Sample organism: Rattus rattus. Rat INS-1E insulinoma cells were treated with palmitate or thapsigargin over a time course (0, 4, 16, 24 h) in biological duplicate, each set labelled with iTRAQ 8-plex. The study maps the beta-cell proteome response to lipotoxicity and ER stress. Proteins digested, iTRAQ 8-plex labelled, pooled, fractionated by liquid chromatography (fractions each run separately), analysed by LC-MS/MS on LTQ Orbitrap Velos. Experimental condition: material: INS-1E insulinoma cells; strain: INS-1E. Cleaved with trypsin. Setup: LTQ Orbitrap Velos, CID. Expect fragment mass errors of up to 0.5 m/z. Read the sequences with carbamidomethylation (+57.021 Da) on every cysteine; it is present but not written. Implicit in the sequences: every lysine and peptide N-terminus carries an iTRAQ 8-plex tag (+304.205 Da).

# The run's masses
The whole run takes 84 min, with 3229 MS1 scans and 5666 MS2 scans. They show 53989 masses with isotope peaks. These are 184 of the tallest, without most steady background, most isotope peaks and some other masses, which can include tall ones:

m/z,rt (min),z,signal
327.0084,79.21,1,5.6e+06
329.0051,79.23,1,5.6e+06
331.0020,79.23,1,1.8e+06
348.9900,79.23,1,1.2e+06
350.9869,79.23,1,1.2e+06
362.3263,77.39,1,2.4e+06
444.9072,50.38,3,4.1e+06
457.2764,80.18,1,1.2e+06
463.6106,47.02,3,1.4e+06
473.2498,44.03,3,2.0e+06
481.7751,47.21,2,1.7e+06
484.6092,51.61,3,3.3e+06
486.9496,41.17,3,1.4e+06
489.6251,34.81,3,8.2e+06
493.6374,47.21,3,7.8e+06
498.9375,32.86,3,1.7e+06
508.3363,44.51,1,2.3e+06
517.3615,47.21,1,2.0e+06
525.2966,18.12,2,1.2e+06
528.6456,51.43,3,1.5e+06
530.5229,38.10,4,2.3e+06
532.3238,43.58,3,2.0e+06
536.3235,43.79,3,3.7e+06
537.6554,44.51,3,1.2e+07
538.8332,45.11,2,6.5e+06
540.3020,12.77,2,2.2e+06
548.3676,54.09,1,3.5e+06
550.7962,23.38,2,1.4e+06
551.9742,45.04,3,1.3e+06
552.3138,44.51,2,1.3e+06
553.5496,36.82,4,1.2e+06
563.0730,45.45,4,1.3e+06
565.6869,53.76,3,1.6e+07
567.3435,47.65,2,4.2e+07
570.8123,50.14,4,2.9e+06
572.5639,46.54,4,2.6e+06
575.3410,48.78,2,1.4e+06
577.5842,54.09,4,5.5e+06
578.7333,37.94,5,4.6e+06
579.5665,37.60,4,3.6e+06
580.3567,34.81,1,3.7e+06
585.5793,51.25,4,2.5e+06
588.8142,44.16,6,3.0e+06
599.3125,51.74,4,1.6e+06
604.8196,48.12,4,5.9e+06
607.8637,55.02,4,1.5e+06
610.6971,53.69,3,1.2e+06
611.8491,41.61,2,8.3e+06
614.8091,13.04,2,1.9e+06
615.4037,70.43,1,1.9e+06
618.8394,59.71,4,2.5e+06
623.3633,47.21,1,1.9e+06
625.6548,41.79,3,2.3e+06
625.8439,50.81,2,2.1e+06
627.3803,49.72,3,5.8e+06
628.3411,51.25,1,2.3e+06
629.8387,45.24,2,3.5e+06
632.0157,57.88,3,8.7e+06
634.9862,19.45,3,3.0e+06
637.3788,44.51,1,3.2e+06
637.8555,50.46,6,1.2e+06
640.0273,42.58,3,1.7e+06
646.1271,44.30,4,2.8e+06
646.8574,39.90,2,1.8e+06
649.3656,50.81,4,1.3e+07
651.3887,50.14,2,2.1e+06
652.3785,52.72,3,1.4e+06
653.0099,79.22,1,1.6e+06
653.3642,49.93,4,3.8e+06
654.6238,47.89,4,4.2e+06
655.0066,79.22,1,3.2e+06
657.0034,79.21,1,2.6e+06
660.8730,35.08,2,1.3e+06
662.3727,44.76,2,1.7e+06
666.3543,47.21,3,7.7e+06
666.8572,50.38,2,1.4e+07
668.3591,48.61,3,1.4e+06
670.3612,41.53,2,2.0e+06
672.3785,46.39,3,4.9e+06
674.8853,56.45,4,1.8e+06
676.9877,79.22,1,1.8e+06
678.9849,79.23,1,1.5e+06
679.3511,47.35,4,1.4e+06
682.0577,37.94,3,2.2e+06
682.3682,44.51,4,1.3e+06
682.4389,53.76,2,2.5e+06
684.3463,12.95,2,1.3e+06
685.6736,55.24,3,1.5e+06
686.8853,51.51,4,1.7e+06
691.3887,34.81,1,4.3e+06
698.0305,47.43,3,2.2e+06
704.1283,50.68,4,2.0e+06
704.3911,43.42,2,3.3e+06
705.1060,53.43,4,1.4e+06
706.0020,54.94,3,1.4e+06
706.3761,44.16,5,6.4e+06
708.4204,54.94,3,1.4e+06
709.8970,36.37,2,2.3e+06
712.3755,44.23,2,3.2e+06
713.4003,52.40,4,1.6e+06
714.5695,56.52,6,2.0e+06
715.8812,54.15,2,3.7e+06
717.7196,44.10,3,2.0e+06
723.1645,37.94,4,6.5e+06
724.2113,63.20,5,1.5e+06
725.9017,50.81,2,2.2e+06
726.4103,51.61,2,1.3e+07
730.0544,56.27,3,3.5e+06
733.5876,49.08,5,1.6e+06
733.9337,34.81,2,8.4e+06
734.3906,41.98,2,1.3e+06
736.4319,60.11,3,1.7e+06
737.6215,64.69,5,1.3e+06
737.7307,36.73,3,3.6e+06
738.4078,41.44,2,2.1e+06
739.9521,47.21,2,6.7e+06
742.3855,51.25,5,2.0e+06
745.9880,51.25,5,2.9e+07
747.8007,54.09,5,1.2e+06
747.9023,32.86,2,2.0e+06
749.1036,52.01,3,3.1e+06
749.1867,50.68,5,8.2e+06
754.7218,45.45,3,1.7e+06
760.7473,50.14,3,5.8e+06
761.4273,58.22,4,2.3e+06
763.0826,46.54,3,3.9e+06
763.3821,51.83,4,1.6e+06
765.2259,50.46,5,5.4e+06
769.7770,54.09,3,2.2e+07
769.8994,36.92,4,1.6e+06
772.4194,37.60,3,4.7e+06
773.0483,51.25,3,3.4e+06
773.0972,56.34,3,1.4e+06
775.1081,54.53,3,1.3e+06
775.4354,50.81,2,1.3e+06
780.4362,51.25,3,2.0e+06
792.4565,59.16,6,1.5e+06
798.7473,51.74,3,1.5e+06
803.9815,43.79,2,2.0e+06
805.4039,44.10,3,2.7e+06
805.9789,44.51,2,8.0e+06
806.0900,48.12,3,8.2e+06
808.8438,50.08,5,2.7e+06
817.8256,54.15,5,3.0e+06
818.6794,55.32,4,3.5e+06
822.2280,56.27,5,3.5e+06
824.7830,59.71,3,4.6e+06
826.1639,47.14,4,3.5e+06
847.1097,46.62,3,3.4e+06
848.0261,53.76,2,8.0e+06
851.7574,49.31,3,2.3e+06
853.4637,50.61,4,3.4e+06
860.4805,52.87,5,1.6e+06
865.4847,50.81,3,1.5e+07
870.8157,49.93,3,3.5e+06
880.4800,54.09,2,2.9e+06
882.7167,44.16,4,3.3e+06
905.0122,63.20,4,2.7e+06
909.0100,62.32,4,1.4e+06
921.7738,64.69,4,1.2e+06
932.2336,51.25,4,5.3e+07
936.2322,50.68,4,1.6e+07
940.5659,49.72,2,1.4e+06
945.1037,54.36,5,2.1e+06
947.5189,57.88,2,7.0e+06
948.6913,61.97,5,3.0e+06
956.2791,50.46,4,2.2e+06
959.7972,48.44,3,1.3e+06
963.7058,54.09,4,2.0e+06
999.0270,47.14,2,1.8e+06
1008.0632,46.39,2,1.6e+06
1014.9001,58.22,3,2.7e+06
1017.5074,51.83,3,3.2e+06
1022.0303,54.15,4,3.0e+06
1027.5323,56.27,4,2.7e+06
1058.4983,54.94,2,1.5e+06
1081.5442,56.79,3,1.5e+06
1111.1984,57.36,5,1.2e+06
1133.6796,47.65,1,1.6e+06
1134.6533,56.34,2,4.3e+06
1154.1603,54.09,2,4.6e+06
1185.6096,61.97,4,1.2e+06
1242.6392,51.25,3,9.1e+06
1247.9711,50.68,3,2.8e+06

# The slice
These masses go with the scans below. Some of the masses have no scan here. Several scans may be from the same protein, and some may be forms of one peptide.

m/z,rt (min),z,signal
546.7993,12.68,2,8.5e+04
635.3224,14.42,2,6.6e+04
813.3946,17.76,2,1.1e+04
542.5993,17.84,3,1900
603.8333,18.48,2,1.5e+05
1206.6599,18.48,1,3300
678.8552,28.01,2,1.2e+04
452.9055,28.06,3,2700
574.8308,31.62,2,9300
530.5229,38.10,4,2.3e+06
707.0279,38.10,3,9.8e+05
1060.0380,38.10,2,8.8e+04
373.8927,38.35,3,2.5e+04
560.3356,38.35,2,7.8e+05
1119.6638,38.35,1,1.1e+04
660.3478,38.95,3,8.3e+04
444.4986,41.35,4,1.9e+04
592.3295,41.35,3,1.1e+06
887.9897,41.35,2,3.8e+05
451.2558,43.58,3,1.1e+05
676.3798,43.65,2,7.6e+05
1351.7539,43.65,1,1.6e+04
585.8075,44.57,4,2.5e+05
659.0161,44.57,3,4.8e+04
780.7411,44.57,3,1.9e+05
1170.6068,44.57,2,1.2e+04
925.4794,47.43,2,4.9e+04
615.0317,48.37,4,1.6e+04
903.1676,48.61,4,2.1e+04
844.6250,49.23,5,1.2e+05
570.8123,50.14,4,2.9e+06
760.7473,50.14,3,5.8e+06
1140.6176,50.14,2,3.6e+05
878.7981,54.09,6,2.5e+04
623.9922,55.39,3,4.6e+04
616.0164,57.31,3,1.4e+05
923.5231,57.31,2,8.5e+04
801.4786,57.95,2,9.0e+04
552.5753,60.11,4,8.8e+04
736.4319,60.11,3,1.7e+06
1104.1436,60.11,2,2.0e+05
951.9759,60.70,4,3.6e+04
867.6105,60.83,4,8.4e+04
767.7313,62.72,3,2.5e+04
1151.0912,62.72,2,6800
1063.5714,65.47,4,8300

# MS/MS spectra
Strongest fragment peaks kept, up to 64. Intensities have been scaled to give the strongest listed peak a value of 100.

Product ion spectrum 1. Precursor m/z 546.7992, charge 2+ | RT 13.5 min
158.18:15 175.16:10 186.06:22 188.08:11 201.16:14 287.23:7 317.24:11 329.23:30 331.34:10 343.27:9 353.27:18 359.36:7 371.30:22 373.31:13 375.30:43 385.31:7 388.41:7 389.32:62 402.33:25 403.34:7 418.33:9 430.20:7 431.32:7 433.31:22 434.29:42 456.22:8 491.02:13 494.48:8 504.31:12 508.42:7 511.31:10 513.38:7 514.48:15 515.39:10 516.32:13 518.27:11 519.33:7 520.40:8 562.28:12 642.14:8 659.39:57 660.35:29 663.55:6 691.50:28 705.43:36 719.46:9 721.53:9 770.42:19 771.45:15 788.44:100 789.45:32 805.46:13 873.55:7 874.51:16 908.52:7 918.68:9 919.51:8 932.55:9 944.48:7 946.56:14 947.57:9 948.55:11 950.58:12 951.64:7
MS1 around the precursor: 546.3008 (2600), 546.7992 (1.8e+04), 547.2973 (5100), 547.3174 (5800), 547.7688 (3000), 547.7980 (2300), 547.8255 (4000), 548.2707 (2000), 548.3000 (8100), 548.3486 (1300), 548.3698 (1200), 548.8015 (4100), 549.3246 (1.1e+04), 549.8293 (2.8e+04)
Explained peaks:
175.16	y1 +R
402.33	y3 +NL
659.39	y6 +GAE
434.29	b1 +E
562.28	b3 +GA
691.50	b4 +E
805.46	b5 +N
158.18	y1-NH3
385.31	y3-NH3
513.38	y4-H2O
788.44	b5-NH3
403.34	y3 13C
660.35	y6 13C
789.45	b5-NH3 13C
Top hit: EGAENLR - fair

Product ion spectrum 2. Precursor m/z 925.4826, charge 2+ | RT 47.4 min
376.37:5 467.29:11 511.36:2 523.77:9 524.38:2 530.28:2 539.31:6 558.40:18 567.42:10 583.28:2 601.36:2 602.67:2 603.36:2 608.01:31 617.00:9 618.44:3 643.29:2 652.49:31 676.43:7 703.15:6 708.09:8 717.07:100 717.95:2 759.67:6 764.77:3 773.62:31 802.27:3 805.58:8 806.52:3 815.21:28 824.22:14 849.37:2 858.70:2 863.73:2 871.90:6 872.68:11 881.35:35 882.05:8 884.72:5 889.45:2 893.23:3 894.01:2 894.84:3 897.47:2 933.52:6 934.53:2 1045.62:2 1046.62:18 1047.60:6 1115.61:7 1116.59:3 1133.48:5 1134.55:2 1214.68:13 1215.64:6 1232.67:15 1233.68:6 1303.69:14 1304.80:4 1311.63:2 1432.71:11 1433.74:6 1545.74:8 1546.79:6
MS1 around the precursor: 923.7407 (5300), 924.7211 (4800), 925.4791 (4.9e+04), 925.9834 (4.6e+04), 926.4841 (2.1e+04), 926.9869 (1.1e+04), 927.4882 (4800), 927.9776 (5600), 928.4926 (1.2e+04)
Explained peaks:
618.44	y6
1045.62	y10
1311.63	y12 +HE
376.37	b1 +A
539.31	b2 +Y
676.43	b3 +H
805.58	b4 +E
933.52	b5 +Q
1046.62	b6 +L
1133.48	b7 +S
567.42	b7++
1232.67	b8 +V
617.00	b8++
1303.69	b9 +A
652.49	b9++
1432.71	b10 +E
1545.74	b11 +I
773.62	b11++
824.22	b12++ +T
881.35	b13++ +N
530.28	y5-NH3
601.36	y6-NH3
1115.61	b7-H2O
558.40	b7-H2O++
1214.68	b8-H2O
608.01	b8-H2O++
511.36	a2
717.07	b10++ or y7
806.52	b4 13C
934.53	b5 13C
1047.60	b6 13C
1134.55	b7 13C
1233.68	b8 13C
1304.80	b9 13C
1433.74	b10 13C
1546.79	b11 13C
Top hit: AYHEQLSVAEITNA - firm

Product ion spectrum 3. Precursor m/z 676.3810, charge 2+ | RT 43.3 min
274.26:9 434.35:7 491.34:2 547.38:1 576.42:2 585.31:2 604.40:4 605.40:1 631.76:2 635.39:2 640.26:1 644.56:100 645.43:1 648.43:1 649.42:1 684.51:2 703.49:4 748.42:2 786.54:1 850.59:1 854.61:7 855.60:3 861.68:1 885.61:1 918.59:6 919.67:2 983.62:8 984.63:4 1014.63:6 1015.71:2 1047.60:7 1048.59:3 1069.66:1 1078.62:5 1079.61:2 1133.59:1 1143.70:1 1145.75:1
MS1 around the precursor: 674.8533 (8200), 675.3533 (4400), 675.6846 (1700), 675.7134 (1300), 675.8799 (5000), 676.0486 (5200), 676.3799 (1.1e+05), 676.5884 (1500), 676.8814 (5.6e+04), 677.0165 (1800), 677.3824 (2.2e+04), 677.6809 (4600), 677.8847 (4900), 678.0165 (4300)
Explained peaks:
274.26	y2 +VR
918.59	y8
434.35	b1 +E
604.40	b3 +GL
703.49	b4 +V
1078.62	b7 +M[Oxidation]VE
605.40	b3 13C
919.67	y8 13C
1079.61	b7 13C
Top hit: EGLVM[Oxidation]VEVR - firm

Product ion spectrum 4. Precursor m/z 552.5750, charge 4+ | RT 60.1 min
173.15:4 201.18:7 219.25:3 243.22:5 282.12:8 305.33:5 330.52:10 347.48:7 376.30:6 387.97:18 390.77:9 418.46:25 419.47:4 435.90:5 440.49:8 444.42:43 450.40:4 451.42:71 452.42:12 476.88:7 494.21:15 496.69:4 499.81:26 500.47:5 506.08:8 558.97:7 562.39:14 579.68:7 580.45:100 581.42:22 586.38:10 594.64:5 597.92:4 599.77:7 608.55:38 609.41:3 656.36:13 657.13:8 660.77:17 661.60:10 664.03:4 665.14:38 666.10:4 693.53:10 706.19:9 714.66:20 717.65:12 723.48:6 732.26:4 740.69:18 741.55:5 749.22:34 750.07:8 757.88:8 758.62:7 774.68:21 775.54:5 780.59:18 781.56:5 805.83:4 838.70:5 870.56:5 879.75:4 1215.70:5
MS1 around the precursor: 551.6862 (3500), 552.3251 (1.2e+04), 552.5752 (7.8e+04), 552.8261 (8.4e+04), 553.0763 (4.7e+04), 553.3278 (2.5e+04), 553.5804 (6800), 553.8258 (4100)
Explained peaks:
451.42	y1 +K
580.45	y2 +E
693.53	y3 +L
347.48	y3++
780.59	y4 +S
390.77	y4++
879.75	y5 +V
440.49	y5++
660.77	y9++
717.65	y10++ +L
838.70	y12++ +QN
418.46	b1 +L
387.97	b4++ +NQN
444.42	b5++ +L
558.97	b7++ +ND
1215.70	b8 +V
608.55	b8++
665.14	b9++ +L
714.66	b10++ +V
757.88	b11++ +S
562.39	y2-H2O
749.22	b11-H2O++
774.68	y11++ or b4
419.47	b1 13C
452.42	y1 13C
581.42	y2 13C
781.56	y4 13C
Top hit: LNQNLNDVLVSLEK - firm

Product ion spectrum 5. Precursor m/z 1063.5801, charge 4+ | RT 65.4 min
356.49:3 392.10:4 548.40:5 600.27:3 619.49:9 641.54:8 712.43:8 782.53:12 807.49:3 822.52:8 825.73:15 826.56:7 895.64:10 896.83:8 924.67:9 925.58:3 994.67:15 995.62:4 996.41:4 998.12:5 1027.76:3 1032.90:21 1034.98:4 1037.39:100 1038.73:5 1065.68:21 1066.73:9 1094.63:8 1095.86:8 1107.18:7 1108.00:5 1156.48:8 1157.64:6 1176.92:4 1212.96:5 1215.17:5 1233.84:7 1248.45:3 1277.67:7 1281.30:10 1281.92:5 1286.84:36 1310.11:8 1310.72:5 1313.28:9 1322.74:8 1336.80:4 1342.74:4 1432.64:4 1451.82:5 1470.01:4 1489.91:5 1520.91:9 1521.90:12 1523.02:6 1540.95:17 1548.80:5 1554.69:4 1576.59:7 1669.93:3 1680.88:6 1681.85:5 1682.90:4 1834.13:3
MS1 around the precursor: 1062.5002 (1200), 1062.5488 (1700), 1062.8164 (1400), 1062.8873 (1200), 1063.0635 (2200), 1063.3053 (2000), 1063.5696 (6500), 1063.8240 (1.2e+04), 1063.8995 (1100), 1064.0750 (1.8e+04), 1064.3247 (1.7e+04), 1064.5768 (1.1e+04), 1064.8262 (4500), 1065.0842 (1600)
Explained peaks:
641.54	y5
712.43	y6 +A
825.73	y7 +L
924.67	y8 +V
1037.39	y9 +I
1094.63	y10 +G
1336.80	y12 +EL
1451.82	y13 +D
548.40	b3 +SGV
619.49	b4 +A
782.53	b5 +Y
895.64	b6 +I
994.67	b7 +V
1065.68	b8 +A
1322.74	b11 +P[Oxidation]SG
807.49	y7-H2O
1669.93	y29-H2O++
826.56	y7 13C
925.58	y8 13C
995.62	b7 13C
1066.73	b8 13C
Top hit: SGVAYIVAP[Oxidation]SGSTADKVVIEACDELGIVLAHTDLR - speculative

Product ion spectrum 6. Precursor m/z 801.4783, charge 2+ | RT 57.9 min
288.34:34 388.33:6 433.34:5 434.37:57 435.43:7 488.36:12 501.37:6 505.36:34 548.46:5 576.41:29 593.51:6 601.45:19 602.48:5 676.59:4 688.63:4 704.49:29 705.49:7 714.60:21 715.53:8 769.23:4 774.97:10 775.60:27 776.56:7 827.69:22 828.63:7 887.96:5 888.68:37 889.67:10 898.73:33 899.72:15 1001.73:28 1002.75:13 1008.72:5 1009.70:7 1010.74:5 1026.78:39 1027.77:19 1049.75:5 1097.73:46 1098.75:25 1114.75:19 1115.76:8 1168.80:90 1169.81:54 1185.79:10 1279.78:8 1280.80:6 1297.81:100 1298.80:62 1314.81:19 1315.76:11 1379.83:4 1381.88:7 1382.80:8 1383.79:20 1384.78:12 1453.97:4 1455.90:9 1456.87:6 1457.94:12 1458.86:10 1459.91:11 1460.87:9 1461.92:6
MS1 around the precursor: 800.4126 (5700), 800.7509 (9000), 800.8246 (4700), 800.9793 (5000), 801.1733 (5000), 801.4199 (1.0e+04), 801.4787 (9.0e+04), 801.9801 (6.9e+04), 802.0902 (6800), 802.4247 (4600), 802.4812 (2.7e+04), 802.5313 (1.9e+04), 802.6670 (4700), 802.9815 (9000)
Explained peaks:
288.34	y2 +LR
488.36	y4 +AE
601.45	y5 +L
714.60	y6 +L
827.69	y7 +L
898.73	y8 +A
1026.78	y9 +Q
1097.73	y10 +A
1168.80	y11 +A
434.37	b1 +E
505.36	b2 +A
576.41	b3 +A
704.49	b4 +Q
775.60	b5 +A
888.68	b6 +L
1001.73	b7 +L
1114.75	b8 +L
1185.79	b9 +A
1314.81	b10 +E
1008.72	y9-H2O
1009.70	y9-NH3
1297.81	b10-NH3
548.46	a3
676.59	a4
435.43	b1 13C
602.48	y5 13C
705.49	b4 13C
715.53	y6 13C
776.56	b5 13C
828.63	y7 13C
889.67	b6 13C
899.72	y8 13C
1002.75	b7 13C
1010.74	y9-NH3 13C
1027.77	y9 13C
1098.75	y10 13C
1115.76	b8 13C
1169.81	y11 13C
1298.80	b10-NH3 13C
1315.76	b10 13C
Top hit: EAAQALLLAELR - firm

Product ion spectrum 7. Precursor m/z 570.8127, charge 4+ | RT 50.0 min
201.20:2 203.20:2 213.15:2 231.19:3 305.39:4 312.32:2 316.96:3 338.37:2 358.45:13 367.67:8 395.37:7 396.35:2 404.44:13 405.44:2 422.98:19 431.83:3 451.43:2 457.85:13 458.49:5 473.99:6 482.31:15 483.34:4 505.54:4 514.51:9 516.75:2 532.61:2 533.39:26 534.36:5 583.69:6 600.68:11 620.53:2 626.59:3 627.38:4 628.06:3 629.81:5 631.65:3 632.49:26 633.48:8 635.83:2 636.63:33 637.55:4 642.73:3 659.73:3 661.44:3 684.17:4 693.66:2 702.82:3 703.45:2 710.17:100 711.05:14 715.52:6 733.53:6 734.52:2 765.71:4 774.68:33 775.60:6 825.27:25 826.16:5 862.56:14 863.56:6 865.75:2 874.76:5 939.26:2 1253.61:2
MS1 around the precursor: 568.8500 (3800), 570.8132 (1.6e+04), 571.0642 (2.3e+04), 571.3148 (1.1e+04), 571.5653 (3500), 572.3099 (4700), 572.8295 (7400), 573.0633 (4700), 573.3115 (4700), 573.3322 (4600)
Explained peaks:
395.37	y3 +GYR
482.31	y4 +S
457.85	y5++ +K
514.51	y6++ +I
636.63	y8++ +ED
710.17	y9++ +F
774.68	y10++ +E
825.27	y11++ +T
874.76	y12++ +V
939.26	y13++ +E
404.44	b1 +V
533.39	b2 +E
632.49	b3 +V
733.53	b4 +T
862.56	b5 +E
1253.61	b8 +FED
715.52	b4-H2O
396.35	y3 13C
405.44	b1 13C
483.34	y4 13C
534.36	b2 13C
633.48	b3 13C
734.52	b4 13C
863.56	b5 13C
Top hit: VEVTEFEDIKSGYR - firm

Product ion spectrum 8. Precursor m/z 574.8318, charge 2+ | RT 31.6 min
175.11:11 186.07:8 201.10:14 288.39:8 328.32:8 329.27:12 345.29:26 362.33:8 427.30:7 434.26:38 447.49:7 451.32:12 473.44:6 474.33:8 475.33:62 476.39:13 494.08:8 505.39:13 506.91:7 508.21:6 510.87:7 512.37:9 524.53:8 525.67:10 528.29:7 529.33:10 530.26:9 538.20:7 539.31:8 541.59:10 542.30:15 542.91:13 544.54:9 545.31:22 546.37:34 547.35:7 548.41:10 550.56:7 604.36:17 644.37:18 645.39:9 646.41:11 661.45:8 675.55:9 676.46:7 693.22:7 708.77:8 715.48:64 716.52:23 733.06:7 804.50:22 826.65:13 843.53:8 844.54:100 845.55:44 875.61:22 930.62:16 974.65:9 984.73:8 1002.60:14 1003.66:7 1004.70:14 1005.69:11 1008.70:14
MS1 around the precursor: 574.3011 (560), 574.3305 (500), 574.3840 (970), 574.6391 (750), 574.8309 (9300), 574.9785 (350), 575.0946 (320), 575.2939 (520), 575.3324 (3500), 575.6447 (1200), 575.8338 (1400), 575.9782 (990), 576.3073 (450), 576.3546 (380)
Explained peaks:
175.11	y1 +R
345.29	y3 +AV
474.33	y4 +E
545.31	y5 +A
644.37	y6 +V
715.48	y7 +A
434.26	b1 +E
505.39	b2 +A
604.36	b3 +V
675.55	b4 +A
804.50	b5 +E
875.61	b6 +A
974.65	b7 +V
328.32	y3-NH3
528.29	y5-NH3
645.39	y6 13C
716.52	y7 13C
Top hit: EAVAEAVR - firm

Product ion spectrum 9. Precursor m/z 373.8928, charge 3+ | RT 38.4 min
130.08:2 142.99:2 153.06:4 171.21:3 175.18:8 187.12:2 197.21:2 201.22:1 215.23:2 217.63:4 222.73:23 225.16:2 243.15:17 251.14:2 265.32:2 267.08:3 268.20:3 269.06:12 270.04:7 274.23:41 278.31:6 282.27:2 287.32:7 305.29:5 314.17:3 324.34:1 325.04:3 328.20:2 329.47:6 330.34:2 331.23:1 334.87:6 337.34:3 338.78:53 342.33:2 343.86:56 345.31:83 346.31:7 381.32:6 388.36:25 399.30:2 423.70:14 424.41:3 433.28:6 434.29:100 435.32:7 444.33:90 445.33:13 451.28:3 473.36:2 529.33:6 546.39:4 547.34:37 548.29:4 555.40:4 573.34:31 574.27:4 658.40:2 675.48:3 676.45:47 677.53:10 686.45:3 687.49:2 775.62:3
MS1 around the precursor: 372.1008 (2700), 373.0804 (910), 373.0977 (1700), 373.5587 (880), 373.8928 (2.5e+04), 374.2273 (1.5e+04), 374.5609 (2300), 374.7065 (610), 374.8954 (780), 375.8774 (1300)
Explained peaks:
175.18	y1 +R
274.23	y2 +V
345.31	y3 +A
444.33	y4 +V
222.73	y4++
573.34	y5 +E
287.32	y5++
686.45	y6 +L
343.86	y6++
434.29	b1 +E
547.34	b2 +L
676.45	b3 +E
338.78	b3++
775.62	b4 +V
388.36	b4++
423.70	b5++ +A
473.36	b6++ +V
555.40	y5-H2O
529.33	b2-H2O
435.32	b1 13C
445.33	y4 13C
548.29	b2 13C
574.27	y5 13C
677.53	b3 13C
687.49	y6 13C
Top hit: ELEVAVR - firm

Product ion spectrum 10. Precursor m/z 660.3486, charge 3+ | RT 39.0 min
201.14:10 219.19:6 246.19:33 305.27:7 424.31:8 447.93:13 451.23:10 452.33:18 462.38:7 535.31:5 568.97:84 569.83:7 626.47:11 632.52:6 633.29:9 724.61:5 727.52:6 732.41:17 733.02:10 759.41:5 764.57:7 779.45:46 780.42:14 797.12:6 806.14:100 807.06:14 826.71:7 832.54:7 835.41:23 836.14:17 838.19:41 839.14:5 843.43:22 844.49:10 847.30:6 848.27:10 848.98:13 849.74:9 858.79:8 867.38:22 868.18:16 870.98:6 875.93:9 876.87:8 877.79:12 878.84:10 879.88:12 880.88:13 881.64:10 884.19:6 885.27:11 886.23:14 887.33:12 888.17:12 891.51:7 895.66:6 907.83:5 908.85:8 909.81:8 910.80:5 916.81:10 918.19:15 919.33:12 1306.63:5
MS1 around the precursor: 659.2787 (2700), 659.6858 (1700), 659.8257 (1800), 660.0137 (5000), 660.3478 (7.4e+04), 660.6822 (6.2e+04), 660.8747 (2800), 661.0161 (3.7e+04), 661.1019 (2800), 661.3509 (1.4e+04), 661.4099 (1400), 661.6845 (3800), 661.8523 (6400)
Explained peaks:
246.19	y2 +AR
462.38	y4 +SE
447.93	y5++ +K
568.97	y7++ +IE
626.47	y8++ +D
764.57	y10++ +M[Oxidation]E
452.33	b1 +F
843.43	b4 +M[Oxidation]ED
759.41	b7++ +IEK
867.38	b9++ +SE
424.31	a1
844.49	b4 13C
Top hit: FM[Oxidation]EDIEKSEAR - firm

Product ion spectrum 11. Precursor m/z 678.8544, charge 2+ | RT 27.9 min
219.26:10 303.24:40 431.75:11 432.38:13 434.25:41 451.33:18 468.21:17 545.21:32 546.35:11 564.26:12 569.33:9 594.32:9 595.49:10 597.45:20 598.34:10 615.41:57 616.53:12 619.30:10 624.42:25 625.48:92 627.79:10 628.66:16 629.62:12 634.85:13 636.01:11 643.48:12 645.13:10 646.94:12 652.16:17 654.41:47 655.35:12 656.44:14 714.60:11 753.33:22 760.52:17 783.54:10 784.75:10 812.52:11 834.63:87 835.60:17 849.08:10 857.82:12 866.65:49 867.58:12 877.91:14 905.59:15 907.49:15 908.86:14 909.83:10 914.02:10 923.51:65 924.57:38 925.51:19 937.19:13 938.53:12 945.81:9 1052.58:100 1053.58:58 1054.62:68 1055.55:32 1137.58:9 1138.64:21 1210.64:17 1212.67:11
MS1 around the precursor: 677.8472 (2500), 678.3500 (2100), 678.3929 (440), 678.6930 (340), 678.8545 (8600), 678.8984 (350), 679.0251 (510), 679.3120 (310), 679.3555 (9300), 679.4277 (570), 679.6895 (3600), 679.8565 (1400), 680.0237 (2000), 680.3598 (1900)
Explained peaks:
303.24	y2 +QR
432.38	y3 +E
545.21	y4 +L
760.52	y6 +SQ
923.51	y7 +Y
434.25	b1 +E
597.45	b2 +Y
812.52	b4 +SQ
1054.62	b6 +LE
907.49	b5-H2O
569.33	a2
656.44	a3
546.35	y4 13C
598.34	b2 13C
924.57	y7 13C
1055.55	b6 13C
Top hit: EYSQLEQR - firm

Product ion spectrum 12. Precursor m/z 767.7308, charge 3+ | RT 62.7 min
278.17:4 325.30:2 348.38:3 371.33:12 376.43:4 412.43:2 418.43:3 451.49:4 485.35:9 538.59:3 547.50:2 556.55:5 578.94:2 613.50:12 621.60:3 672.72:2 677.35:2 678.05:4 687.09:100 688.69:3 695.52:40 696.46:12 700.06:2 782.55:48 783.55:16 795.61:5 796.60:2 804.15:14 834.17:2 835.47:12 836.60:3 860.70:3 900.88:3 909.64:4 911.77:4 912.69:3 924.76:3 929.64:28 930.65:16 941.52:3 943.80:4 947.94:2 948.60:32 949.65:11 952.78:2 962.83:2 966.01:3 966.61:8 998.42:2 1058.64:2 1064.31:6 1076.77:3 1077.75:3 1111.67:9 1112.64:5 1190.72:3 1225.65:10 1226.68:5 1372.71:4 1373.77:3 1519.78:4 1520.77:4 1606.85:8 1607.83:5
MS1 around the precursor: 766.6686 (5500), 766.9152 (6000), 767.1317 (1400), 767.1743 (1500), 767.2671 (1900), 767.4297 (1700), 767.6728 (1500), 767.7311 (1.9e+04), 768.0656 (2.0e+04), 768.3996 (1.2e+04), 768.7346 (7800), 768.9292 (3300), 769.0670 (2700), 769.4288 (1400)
Explained peaks:
371.33	y3 +PVR
485.35	y4 +N
695.52	y6 +PL
782.55	y7 +S
929.64	y8 +F
1076.77	y9 +F
1190.72	y10 +N
677.35	y11++ +Y
376.43	b1 +A
835.47	b5
948.60	b6 +I
1111.67	b7 +Y
1225.65	b8 +N
613.50	b8++
1372.71	b9 +F
687.09	b9++
1519.78	b10 +F
1606.85	b11 +S
804.15	b11++
966.01	b14++ +PLN
1064.31	b16++ +PV
1058.64	y9-H2O
696.46	y6 13C
783.55	y7 13C
836.60	b5 13C
930.65	y8 13C
949.65	b6 13C
1077.75	y9 13C
1112.64	b7 13C
1226.68	b8 13C
1373.77	b9 13C
1520.77	b10 13C
1607.83	b11 13C
Top hit: ATENDIYNFFSPLNPVR - firm

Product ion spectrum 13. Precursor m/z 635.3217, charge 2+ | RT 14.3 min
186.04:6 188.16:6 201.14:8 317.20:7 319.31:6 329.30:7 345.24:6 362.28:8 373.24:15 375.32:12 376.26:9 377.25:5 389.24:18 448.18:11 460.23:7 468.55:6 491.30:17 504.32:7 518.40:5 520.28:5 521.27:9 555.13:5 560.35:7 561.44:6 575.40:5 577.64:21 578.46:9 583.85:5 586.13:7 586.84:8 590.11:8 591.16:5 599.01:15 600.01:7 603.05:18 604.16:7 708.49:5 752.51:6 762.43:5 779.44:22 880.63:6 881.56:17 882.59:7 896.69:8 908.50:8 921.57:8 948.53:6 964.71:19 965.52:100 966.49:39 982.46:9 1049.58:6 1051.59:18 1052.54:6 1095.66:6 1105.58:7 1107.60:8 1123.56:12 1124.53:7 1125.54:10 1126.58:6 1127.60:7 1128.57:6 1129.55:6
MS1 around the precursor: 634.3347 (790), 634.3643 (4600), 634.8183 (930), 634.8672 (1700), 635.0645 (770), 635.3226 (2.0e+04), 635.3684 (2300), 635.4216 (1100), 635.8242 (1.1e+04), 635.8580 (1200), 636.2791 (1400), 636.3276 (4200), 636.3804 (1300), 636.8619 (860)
Explained peaks:
389.24	y3 +TLR
518.40	y4 +E
779.44	y6 +CT
908.50	y7 +E
362.28	b1 +G
491.30	b2 +E
752.51	b4 +CT
881.56	b5 +E
982.46	b6 +T
1095.66	b7 +L
762.43	y6-NH3
882.59	b5 13C
Top hit: GECTETLR - fair

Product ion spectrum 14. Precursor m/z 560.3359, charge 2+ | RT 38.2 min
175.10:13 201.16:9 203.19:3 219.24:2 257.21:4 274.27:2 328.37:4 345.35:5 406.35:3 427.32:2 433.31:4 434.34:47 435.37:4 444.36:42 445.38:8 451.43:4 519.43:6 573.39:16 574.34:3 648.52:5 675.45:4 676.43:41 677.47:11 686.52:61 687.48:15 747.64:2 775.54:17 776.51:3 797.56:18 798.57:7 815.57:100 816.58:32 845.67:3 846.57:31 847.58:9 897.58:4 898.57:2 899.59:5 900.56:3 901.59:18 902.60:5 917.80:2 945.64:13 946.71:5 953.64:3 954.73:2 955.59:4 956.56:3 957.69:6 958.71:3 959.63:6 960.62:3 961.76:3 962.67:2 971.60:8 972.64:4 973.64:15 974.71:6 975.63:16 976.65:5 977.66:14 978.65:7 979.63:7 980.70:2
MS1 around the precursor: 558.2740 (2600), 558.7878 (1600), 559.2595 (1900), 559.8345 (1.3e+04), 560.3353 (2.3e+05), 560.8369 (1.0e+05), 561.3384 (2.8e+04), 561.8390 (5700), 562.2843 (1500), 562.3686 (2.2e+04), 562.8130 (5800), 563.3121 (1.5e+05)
Same neutral mass as scan 9, at another charge and at about the same time. The peaks in common include scan 9's b3, b4, y1, y2, y3, y4, y5 and y6.
Explained peaks:
175.10	y1 +R
274.27	y2 +V
345.35	y3 +A
444.36	y4 +V
573.39	y5 +E
686.52	y6 +L
434.34	b1 +E
676.43	b3 +LE
775.54	b4 +V
846.57	b5 +A
945.64	b6 +V
257.21	y2-NH3
427.32	y4-NH3
406.35	a1
519.43	a2
648.52	a3
435.37	b1 13C
445.38	y4 13C
574.34	y5 13C
677.47	b3 13C
687.48	y6 13C
776.51	b4 13C
847.58	b5 13C
946.71	b6 13C
Top hit: ELEVAVR - firm

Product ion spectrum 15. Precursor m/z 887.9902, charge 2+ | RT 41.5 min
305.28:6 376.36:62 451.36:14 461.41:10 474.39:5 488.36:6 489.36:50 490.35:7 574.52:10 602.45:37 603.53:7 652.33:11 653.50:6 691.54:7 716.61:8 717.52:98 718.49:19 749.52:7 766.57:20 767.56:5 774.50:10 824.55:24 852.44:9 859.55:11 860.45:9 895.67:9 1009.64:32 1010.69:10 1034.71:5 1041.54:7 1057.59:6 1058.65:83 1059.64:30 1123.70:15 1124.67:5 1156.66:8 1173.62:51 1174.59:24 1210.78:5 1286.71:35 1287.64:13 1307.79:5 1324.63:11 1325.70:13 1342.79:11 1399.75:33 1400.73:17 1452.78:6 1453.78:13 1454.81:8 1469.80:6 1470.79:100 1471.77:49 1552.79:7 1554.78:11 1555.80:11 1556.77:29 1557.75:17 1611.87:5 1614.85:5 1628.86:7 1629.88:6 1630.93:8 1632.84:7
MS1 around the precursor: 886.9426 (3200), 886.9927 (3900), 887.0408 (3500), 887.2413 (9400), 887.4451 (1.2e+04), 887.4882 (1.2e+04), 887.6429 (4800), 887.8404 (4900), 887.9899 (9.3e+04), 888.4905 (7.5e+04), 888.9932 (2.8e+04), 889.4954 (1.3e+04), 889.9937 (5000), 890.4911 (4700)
Explained peaks:
451.36	y1 +K
652.33	y3 +SN
766.57	y4 +N
895.67	y5 +E
1058.65	y6 +Y
1173.62	y7 +D
1286.71	y8 +I
1399.75	y9 +L
376.36	b1 +A
489.36	b2 +L
602.45	b3 +I
717.52	b4 +D
1009.64	b6 +YE
1123.70	b7 +N
1210.78	b8 +S
1324.63	b9 +N
749.52	y4-NH3
1041.54	y6-NH3
1156.66	y7-NH3
691.54	y9-H2O++
1307.79	b9-NH3
461.41	a2
574.52	a3
490.35	b2 13C
603.53	b3 13C
653.50	y3 13C
718.49	b4 13C
767.56	y4 13C
1010.69	b6 13C
1059.64	y6 13C
1124.67	b7 13C
1174.59	y7 13C
1287.64	y8 13C
1400.73	y9 13C
Top hit: ALIDYENSNK - firm

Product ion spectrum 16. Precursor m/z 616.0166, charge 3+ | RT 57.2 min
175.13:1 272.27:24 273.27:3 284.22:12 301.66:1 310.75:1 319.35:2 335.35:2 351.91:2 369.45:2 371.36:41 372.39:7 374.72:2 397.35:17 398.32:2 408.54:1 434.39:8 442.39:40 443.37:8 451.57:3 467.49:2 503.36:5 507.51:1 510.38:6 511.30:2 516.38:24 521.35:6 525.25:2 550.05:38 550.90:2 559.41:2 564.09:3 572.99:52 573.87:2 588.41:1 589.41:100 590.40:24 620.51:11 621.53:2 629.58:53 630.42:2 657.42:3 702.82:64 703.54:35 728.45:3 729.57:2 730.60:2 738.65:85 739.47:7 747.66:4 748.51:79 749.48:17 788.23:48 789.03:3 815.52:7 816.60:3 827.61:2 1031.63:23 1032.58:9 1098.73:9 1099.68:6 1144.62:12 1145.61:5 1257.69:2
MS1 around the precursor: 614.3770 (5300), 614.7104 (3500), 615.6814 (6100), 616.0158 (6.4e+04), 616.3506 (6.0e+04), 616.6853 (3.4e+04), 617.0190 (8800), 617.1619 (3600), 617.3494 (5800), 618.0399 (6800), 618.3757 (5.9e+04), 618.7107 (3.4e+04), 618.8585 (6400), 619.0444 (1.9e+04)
Explained peaks:
272.27	y2 +PR
371.36	y3 +V
442.39	y4 +A
589.41	y5 +F
351.91	y6++ +L
815.52	y7 +L
1098.73	y10 +PGE
550.05	y10++
434.39	b1 +E
521.35	b2 +S
748.51	b4 +VQ
1031.63	b7 +PGE
516.38	b7++
1144.62	b8 +L
572.99	b8++
1257.69	b9 +L
629.58	b9++
702.82	b10++ +F
738.65	b11++ +A
788.23	b12++ +V
503.36	b2-H2O
564.09	b8-H2O++
620.51	b3 or b9-H2O++
372.39	y3 13C
443.37	y4 13C
590.40	y5 13C
749.48	b4 13C
816.60	y7 13C
1032.58	b7 13C
1099.68	y10 13C
1145.61	b8 13C
Top hit: ESVQPGELLFAVPR - firm

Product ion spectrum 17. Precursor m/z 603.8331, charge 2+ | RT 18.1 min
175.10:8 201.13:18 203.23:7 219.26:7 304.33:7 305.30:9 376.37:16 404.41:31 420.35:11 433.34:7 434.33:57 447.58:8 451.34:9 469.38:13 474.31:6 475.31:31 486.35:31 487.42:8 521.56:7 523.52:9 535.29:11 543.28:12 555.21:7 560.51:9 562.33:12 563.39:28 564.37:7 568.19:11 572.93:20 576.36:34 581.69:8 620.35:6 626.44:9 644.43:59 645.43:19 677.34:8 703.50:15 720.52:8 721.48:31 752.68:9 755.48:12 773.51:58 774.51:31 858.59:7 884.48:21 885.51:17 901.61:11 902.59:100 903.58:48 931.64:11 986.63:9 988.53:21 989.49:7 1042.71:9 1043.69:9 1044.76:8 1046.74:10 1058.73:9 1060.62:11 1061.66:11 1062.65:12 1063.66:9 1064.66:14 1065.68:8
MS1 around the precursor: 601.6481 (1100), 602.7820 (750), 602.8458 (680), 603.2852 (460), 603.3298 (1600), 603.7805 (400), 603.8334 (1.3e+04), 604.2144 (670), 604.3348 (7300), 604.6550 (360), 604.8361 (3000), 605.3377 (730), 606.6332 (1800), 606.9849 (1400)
Explained peaks:
175.10	y1 +R
486.35	y4 +PLT
644.43	y6 +GT
773.51	y7 +E
434.33	b1 +E
563.39	b2 +E
620.35	b3 +G
721.48	b4 +T
931.64	b6 +PL
469.38	y4-NH3
626.44	y6-H2O
755.48	y7-H2O
703.50	b4-H2O
535.29	a2
487.42	y4 13C
564.37	b2 13C
645.43	y6 13C
774.51	y7 13C
Top hit: EEGTPLTR - firm

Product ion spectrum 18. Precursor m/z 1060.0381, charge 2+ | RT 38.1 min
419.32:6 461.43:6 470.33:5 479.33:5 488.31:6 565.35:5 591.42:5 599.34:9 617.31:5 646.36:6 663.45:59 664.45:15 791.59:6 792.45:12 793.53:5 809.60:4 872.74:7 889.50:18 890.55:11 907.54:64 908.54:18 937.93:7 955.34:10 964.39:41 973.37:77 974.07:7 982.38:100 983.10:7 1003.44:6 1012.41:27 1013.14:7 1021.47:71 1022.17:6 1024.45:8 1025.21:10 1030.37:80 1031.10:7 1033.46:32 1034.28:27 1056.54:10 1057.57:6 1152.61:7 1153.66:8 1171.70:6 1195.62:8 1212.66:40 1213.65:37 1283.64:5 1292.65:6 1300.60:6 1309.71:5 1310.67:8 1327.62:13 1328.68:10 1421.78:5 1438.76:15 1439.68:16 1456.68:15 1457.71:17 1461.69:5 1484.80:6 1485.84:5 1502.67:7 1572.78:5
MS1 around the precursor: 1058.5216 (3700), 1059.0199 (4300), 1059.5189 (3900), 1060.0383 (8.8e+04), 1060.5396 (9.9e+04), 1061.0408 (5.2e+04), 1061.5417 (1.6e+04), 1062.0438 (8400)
Explained peaks:
488.31	y4
617.31	y5 +E
1212.66	y9
1327.62	y10 +D
1456.68	y11 +E
461.43	b1 +R
663.45	b3 +SD
792.45	b4 +E
907.54	b5 +D
1502.67	b9
973.37	b13++
470.33	y4-H2O
599.34	y5-H2O
1195.62	y9-NH3
1309.71	y10-H2O
1310.67	y10-NH3
1438.76	y11-H2O
1439.68	y11-NH3
646.36	b3-NH3
889.50	b5-H2O
1484.80	b9-H2O
664.45	b3 13C
793.53	b4 13C
908.54	b5 13C
1213.65	y9 13C
Top hit: RSDEDYLYREELAR - firm

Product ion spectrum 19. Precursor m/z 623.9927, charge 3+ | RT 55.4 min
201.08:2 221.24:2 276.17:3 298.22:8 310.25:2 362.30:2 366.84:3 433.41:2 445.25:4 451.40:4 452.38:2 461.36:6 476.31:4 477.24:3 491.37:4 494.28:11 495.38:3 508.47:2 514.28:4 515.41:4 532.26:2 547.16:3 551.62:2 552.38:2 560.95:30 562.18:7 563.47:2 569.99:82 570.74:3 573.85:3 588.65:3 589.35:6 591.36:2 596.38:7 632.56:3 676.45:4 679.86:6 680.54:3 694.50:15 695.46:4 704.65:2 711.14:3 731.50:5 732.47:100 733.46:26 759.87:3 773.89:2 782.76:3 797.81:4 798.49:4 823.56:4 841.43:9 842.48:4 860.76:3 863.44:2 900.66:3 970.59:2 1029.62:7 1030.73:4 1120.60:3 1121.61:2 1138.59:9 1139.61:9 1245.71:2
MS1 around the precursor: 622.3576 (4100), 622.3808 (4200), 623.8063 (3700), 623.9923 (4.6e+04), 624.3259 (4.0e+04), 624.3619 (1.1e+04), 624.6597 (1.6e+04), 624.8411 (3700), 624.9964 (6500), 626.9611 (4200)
Explained peaks:
276.17	y2 +TR
494.28	y3 +W[Dioxidation]
694.50	y5 +SI
841.43	y6 +F
970.59	y7 +E
1138.59	y9 +PA
569.99	y9++
362.30	b1 +G
491.37	b2 +E
732.47	b5 +AGI
900.66	b7 +PA
1029.62	b8 +E
632.56	b10++ +FS
476.31	y3-H2O
676.45	y5-H2O
1120.60	y9-H2O
560.95	y9-H2O++
1245.71	b10-H2O
591.36	a4
495.38	y3 13C
695.46	y5 13C
733.46	b5 13C
842.48	y6 13C
1030.73	b8 13C
1139.61	y9 13C
Top hit: GEAGIPAEFSIW[Dioxidation]TR - good

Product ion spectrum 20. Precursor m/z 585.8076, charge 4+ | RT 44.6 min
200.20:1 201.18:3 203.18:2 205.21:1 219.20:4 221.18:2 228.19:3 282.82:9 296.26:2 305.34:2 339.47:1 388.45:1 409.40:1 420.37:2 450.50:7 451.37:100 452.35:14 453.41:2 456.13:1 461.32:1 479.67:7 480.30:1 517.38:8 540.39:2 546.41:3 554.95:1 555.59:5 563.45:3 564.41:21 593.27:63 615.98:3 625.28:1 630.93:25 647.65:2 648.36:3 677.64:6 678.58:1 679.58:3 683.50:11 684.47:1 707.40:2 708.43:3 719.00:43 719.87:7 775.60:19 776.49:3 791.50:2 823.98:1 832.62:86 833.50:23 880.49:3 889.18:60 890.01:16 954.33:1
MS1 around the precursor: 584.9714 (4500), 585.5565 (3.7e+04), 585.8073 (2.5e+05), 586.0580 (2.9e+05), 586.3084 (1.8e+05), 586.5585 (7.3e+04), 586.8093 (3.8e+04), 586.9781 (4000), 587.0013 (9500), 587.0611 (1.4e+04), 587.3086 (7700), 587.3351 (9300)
Explained peaks:
451.37	y1 +K
564.41	y2 +L
282.82	y2++
677.64	y3 +I
420.37	b1 +D
648.36	b3 +VE
683.50	b9++
719.00	b10++ +A
775.60	b11++ +L
832.62	b12++ +N
889.18	b13++ +I
546.41	y2-H2O
707.40	a4
452.35	y1 13C
678.58	y3 13C
Top hit: DVESCHDM[Oxidation]AALNILK - firm

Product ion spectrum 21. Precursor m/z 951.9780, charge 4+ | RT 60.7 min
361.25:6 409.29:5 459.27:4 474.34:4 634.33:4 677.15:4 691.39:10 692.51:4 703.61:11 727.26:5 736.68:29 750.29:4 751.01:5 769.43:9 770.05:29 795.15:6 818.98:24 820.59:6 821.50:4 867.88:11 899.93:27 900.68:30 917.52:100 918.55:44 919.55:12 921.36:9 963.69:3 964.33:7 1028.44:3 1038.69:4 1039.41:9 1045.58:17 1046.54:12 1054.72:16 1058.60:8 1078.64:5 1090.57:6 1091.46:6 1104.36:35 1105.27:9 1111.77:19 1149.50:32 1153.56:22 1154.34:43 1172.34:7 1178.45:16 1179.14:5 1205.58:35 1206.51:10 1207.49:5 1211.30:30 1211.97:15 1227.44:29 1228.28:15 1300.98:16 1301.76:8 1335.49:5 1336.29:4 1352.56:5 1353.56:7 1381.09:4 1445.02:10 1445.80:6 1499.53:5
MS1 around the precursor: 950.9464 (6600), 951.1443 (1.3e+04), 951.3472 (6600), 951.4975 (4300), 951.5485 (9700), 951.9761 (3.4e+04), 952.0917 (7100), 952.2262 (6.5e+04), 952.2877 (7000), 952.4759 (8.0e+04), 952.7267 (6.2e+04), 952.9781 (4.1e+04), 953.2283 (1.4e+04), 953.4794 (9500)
Explained peaks:
361.25	y3 +SVR
474.34	y4 +L
634.33	y5 +C
691.39	y6 +G
820.59	y7 +E
917.52	y8 +P
459.27	y8++
1045.58	y9 +Q
1205.58	y10 +C
1352.56	y11 +F
677.15	y11++
1499.53	y12 +F
750.29	y12++
963.69	b5
1078.64	b6 +D
795.15	b10++
899.93	b12++ +PL
1054.72	b15++ +PPD
1104.36	b16++ +V
736.68	b16+++
1153.56	b17++ +V
1227.44	b18++ +F
1300.98	b19++ +F
867.88	b19+++
1381.09	b20++ +C
1445.02	b21++ +Q
1211.30	b28+++
1028.44	y9-NH3
703.61	b15+++ or b3-H2O
692.51	y6 13C
821.50	y7 13C
918.55	y8 13C
1046.54	y9 13C
1206.51	y10 13C
Top hit: RYPLEDHPEFPLPPDVVFFCQPEGCLSVR - firm

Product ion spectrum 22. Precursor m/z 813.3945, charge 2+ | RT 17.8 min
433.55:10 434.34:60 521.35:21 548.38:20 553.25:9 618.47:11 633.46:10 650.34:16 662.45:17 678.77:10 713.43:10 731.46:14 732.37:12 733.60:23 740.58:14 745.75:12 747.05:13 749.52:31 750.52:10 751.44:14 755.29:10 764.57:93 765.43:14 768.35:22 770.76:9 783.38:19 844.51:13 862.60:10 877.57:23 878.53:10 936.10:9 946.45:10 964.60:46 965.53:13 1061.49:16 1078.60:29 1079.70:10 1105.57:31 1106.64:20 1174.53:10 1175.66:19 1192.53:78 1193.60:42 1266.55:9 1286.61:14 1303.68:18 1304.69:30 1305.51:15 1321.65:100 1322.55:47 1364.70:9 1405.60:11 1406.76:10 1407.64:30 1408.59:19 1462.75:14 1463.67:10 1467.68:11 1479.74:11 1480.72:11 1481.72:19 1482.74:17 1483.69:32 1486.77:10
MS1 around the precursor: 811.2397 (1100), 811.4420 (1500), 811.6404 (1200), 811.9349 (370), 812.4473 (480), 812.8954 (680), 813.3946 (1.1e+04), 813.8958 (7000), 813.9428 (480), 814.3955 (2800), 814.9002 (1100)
Explained peaks:
521.35	y4
650.34	y5 +E
764.57	y6 +N
877.57	y7 +L
964.60	y8 +S
1078.60	y9 +N
1192.53	y10 +N
434.34	b1 +E
548.38	b2 +N
662.45	b3 +N
749.52	b4 +S
862.60	b5 +L
1105.57	b7 +NE
1364.70	b9 +CV
1175.66	y10-NH3
731.46	b4-H2O
844.51	b5-H2O
750.52	b4 13C
765.43	y6 13C
878.53	y7 13C
965.53	y8 13C
1079.70	y9 13C
1106.64	b7 13C
1193.60	y10 13C
Top hit: ENNSLNECVSR - firm

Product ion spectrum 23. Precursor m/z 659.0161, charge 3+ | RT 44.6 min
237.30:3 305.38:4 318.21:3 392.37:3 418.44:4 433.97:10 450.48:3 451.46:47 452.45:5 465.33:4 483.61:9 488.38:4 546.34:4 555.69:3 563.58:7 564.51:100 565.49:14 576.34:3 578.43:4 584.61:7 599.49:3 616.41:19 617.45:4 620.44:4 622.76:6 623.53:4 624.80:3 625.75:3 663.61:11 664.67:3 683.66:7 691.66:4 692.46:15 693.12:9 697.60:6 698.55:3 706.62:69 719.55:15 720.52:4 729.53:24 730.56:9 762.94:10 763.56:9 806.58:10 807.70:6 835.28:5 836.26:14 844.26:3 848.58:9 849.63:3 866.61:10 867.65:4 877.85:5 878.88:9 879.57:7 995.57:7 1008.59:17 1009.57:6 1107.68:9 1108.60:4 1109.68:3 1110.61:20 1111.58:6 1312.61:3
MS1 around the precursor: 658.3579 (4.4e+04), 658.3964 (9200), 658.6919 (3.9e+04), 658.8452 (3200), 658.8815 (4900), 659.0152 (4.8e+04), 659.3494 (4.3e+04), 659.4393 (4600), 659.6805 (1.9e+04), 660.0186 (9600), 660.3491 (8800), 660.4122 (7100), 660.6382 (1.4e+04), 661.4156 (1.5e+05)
Explained peaks:
451.46	y1 +K
564.51	y2 +L
663.61	y3 +V
392.37	b1 +S
620.44	b3 +NN
719.55	b4 +V
848.58	b5 +E
995.57	b6 +M[Oxidation]
1110.61	b7 +D
1312.61	b8 +W[Oxidation]
706.62	b9++ +V
762.94	b10++ +L
488.38	b2-H2O
452.45	y1 13C
565.49	y2 13C
664.67	y3 13C
720.52	b4 13C
849.63	b5 13C
1111.58	b7 13C
Top hit: SNNVEM[Oxidation]DW[Oxidation]VLK - fair

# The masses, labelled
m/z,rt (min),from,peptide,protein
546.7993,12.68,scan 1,EGAENLR (uncertain),"Pkn2 (or a close relative), if the peptide is right"
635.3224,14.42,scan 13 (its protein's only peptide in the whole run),GECTETLR (uncertain),"Maco1, if the peptide is right (rests on one peptide)"
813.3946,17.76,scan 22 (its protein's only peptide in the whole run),ENNSLNECVSR,Nusap1 (rests on one peptide)
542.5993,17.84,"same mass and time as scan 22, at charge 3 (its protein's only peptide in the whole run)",ENNSLNECVSR,Nusap1 (rests on one peptide)
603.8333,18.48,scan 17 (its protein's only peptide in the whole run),EEGTPLTR,Noc2l (rests on one peptide)
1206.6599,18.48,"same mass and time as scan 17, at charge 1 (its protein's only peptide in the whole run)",EEGTPLTR,Noc2l (rests on one peptide)
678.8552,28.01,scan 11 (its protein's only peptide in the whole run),EYSQLEQR,Myo5b (rests on one peptide)
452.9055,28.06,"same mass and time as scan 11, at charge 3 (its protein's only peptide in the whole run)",EYSQLEQR,Myo5b (rests on one peptide)
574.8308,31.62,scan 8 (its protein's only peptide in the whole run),EAVAEAVR,Sars2 (rests on one peptide)
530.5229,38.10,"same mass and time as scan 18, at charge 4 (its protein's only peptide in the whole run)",RSDEDYLYREELAR,Por (rests on one peptide)
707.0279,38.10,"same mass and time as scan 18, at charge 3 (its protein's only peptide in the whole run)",RSDEDYLYREELAR,Por (rests on one peptide)
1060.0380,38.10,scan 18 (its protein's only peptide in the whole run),RSDEDYLYREELAR,Por (rests on one peptide)
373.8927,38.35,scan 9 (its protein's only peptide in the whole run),ELEVAVR,Fuca2 (rests on one peptide)
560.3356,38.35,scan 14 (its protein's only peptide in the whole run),ELEVAVR,Fuca2 (rests on one peptide)
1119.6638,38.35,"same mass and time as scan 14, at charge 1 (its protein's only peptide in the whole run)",ELEVAVR,Fuca2 (rests on one peptide)
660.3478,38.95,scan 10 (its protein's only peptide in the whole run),FM[Oxidation]EDIEKSEAR,Dicer1 (rests on one peptide)
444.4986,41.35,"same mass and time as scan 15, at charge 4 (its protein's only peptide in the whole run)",ALIDYENSNK,Snx5 (rests on one peptide)
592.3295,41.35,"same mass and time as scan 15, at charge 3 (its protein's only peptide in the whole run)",ALIDYENSNK,Snx5 (rests on one peptide)
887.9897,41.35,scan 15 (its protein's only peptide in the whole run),ALIDYENSNK,Snx5 (rests on one peptide)
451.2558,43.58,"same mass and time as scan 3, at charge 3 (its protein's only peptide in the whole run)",EGLVM[Oxidation]VEVR,Snd1 (rests on one peptide)
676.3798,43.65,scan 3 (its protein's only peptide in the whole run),EGLVM[Oxidation]VEVR,Snd1 (rests on one peptide)
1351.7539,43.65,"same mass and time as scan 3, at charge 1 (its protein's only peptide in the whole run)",EGLVM[Oxidation]VEVR,Snd1 (rests on one peptide)
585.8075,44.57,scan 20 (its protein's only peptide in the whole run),DVESCHDM[Oxidation]AALNILK,Stau1 (rests on one peptide)
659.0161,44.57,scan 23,SNNVEM[Oxidation]DW[Oxidation]VLK (uncertain),"Hnrnph1, if the peptide is right"
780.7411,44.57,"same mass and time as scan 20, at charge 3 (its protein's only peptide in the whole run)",DVESCHDM[Oxidation]AALNILK,Stau1 (rests on one peptide)
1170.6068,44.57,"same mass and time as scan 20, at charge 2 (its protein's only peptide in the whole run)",DVESCHDM[Oxidation]AALNILK,Stau1 (rests on one peptide)
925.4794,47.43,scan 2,AYHEQLSVAEITNA,Tuba1a (or a close relative)
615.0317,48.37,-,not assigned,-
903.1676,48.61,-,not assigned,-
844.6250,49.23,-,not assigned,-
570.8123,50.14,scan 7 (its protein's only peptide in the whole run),VEVTEFEDIKSGYR,Set (rests on one peptide)
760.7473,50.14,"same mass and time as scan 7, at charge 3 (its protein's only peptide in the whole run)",VEVTEFEDIKSGYR,Set (rests on one peptide)
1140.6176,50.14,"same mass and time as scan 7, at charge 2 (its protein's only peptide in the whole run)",VEVTEFEDIKSGYR,Set (rests on one peptide)
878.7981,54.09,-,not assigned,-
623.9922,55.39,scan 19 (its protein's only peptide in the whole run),GEAGIPAEFSIW[Dioxidation]TR,Flnb (rests on one peptide)
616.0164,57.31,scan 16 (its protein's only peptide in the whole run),ESVQPGELLFAVPR,Setd6 (rests on one peptide)
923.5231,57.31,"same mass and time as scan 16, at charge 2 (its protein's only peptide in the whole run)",ESVQPGELLFAVPR,Setd6 (rests on one peptide)
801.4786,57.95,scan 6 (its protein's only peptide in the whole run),EAAQALLLAELR,Wdr7 (rests on one peptide)
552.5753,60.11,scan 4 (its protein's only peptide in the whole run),LNQNLNDVLVSLEK,Bin1 (rests on one peptide)
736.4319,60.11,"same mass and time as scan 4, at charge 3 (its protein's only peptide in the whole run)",LNQNLNDVLVSLEK,Bin1 (rests on one peptide)
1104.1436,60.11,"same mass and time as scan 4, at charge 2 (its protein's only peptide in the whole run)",LNQNLNDVLVSLEK,Bin1 (rests on one peptide)
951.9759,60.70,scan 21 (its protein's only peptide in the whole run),RYPLEDHPEFPLPPDVVFFCQPEGCLSVR,Madd (rests on one peptide)
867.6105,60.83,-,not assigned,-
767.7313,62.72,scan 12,ATENDIYNFFSPLNPVR,Hnrnph1 (or a close relative)
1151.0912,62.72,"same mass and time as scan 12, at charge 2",ATENDIYNFFSPLNPVR,Hnrnph1 (or a close relative)
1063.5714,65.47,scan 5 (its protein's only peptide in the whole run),SGVAYIVAP[Oxidation]SGSTADKVVIEACDELGIVLAHTDLR (only a guess),"Atic, if the peptide is right (rests on one peptide)"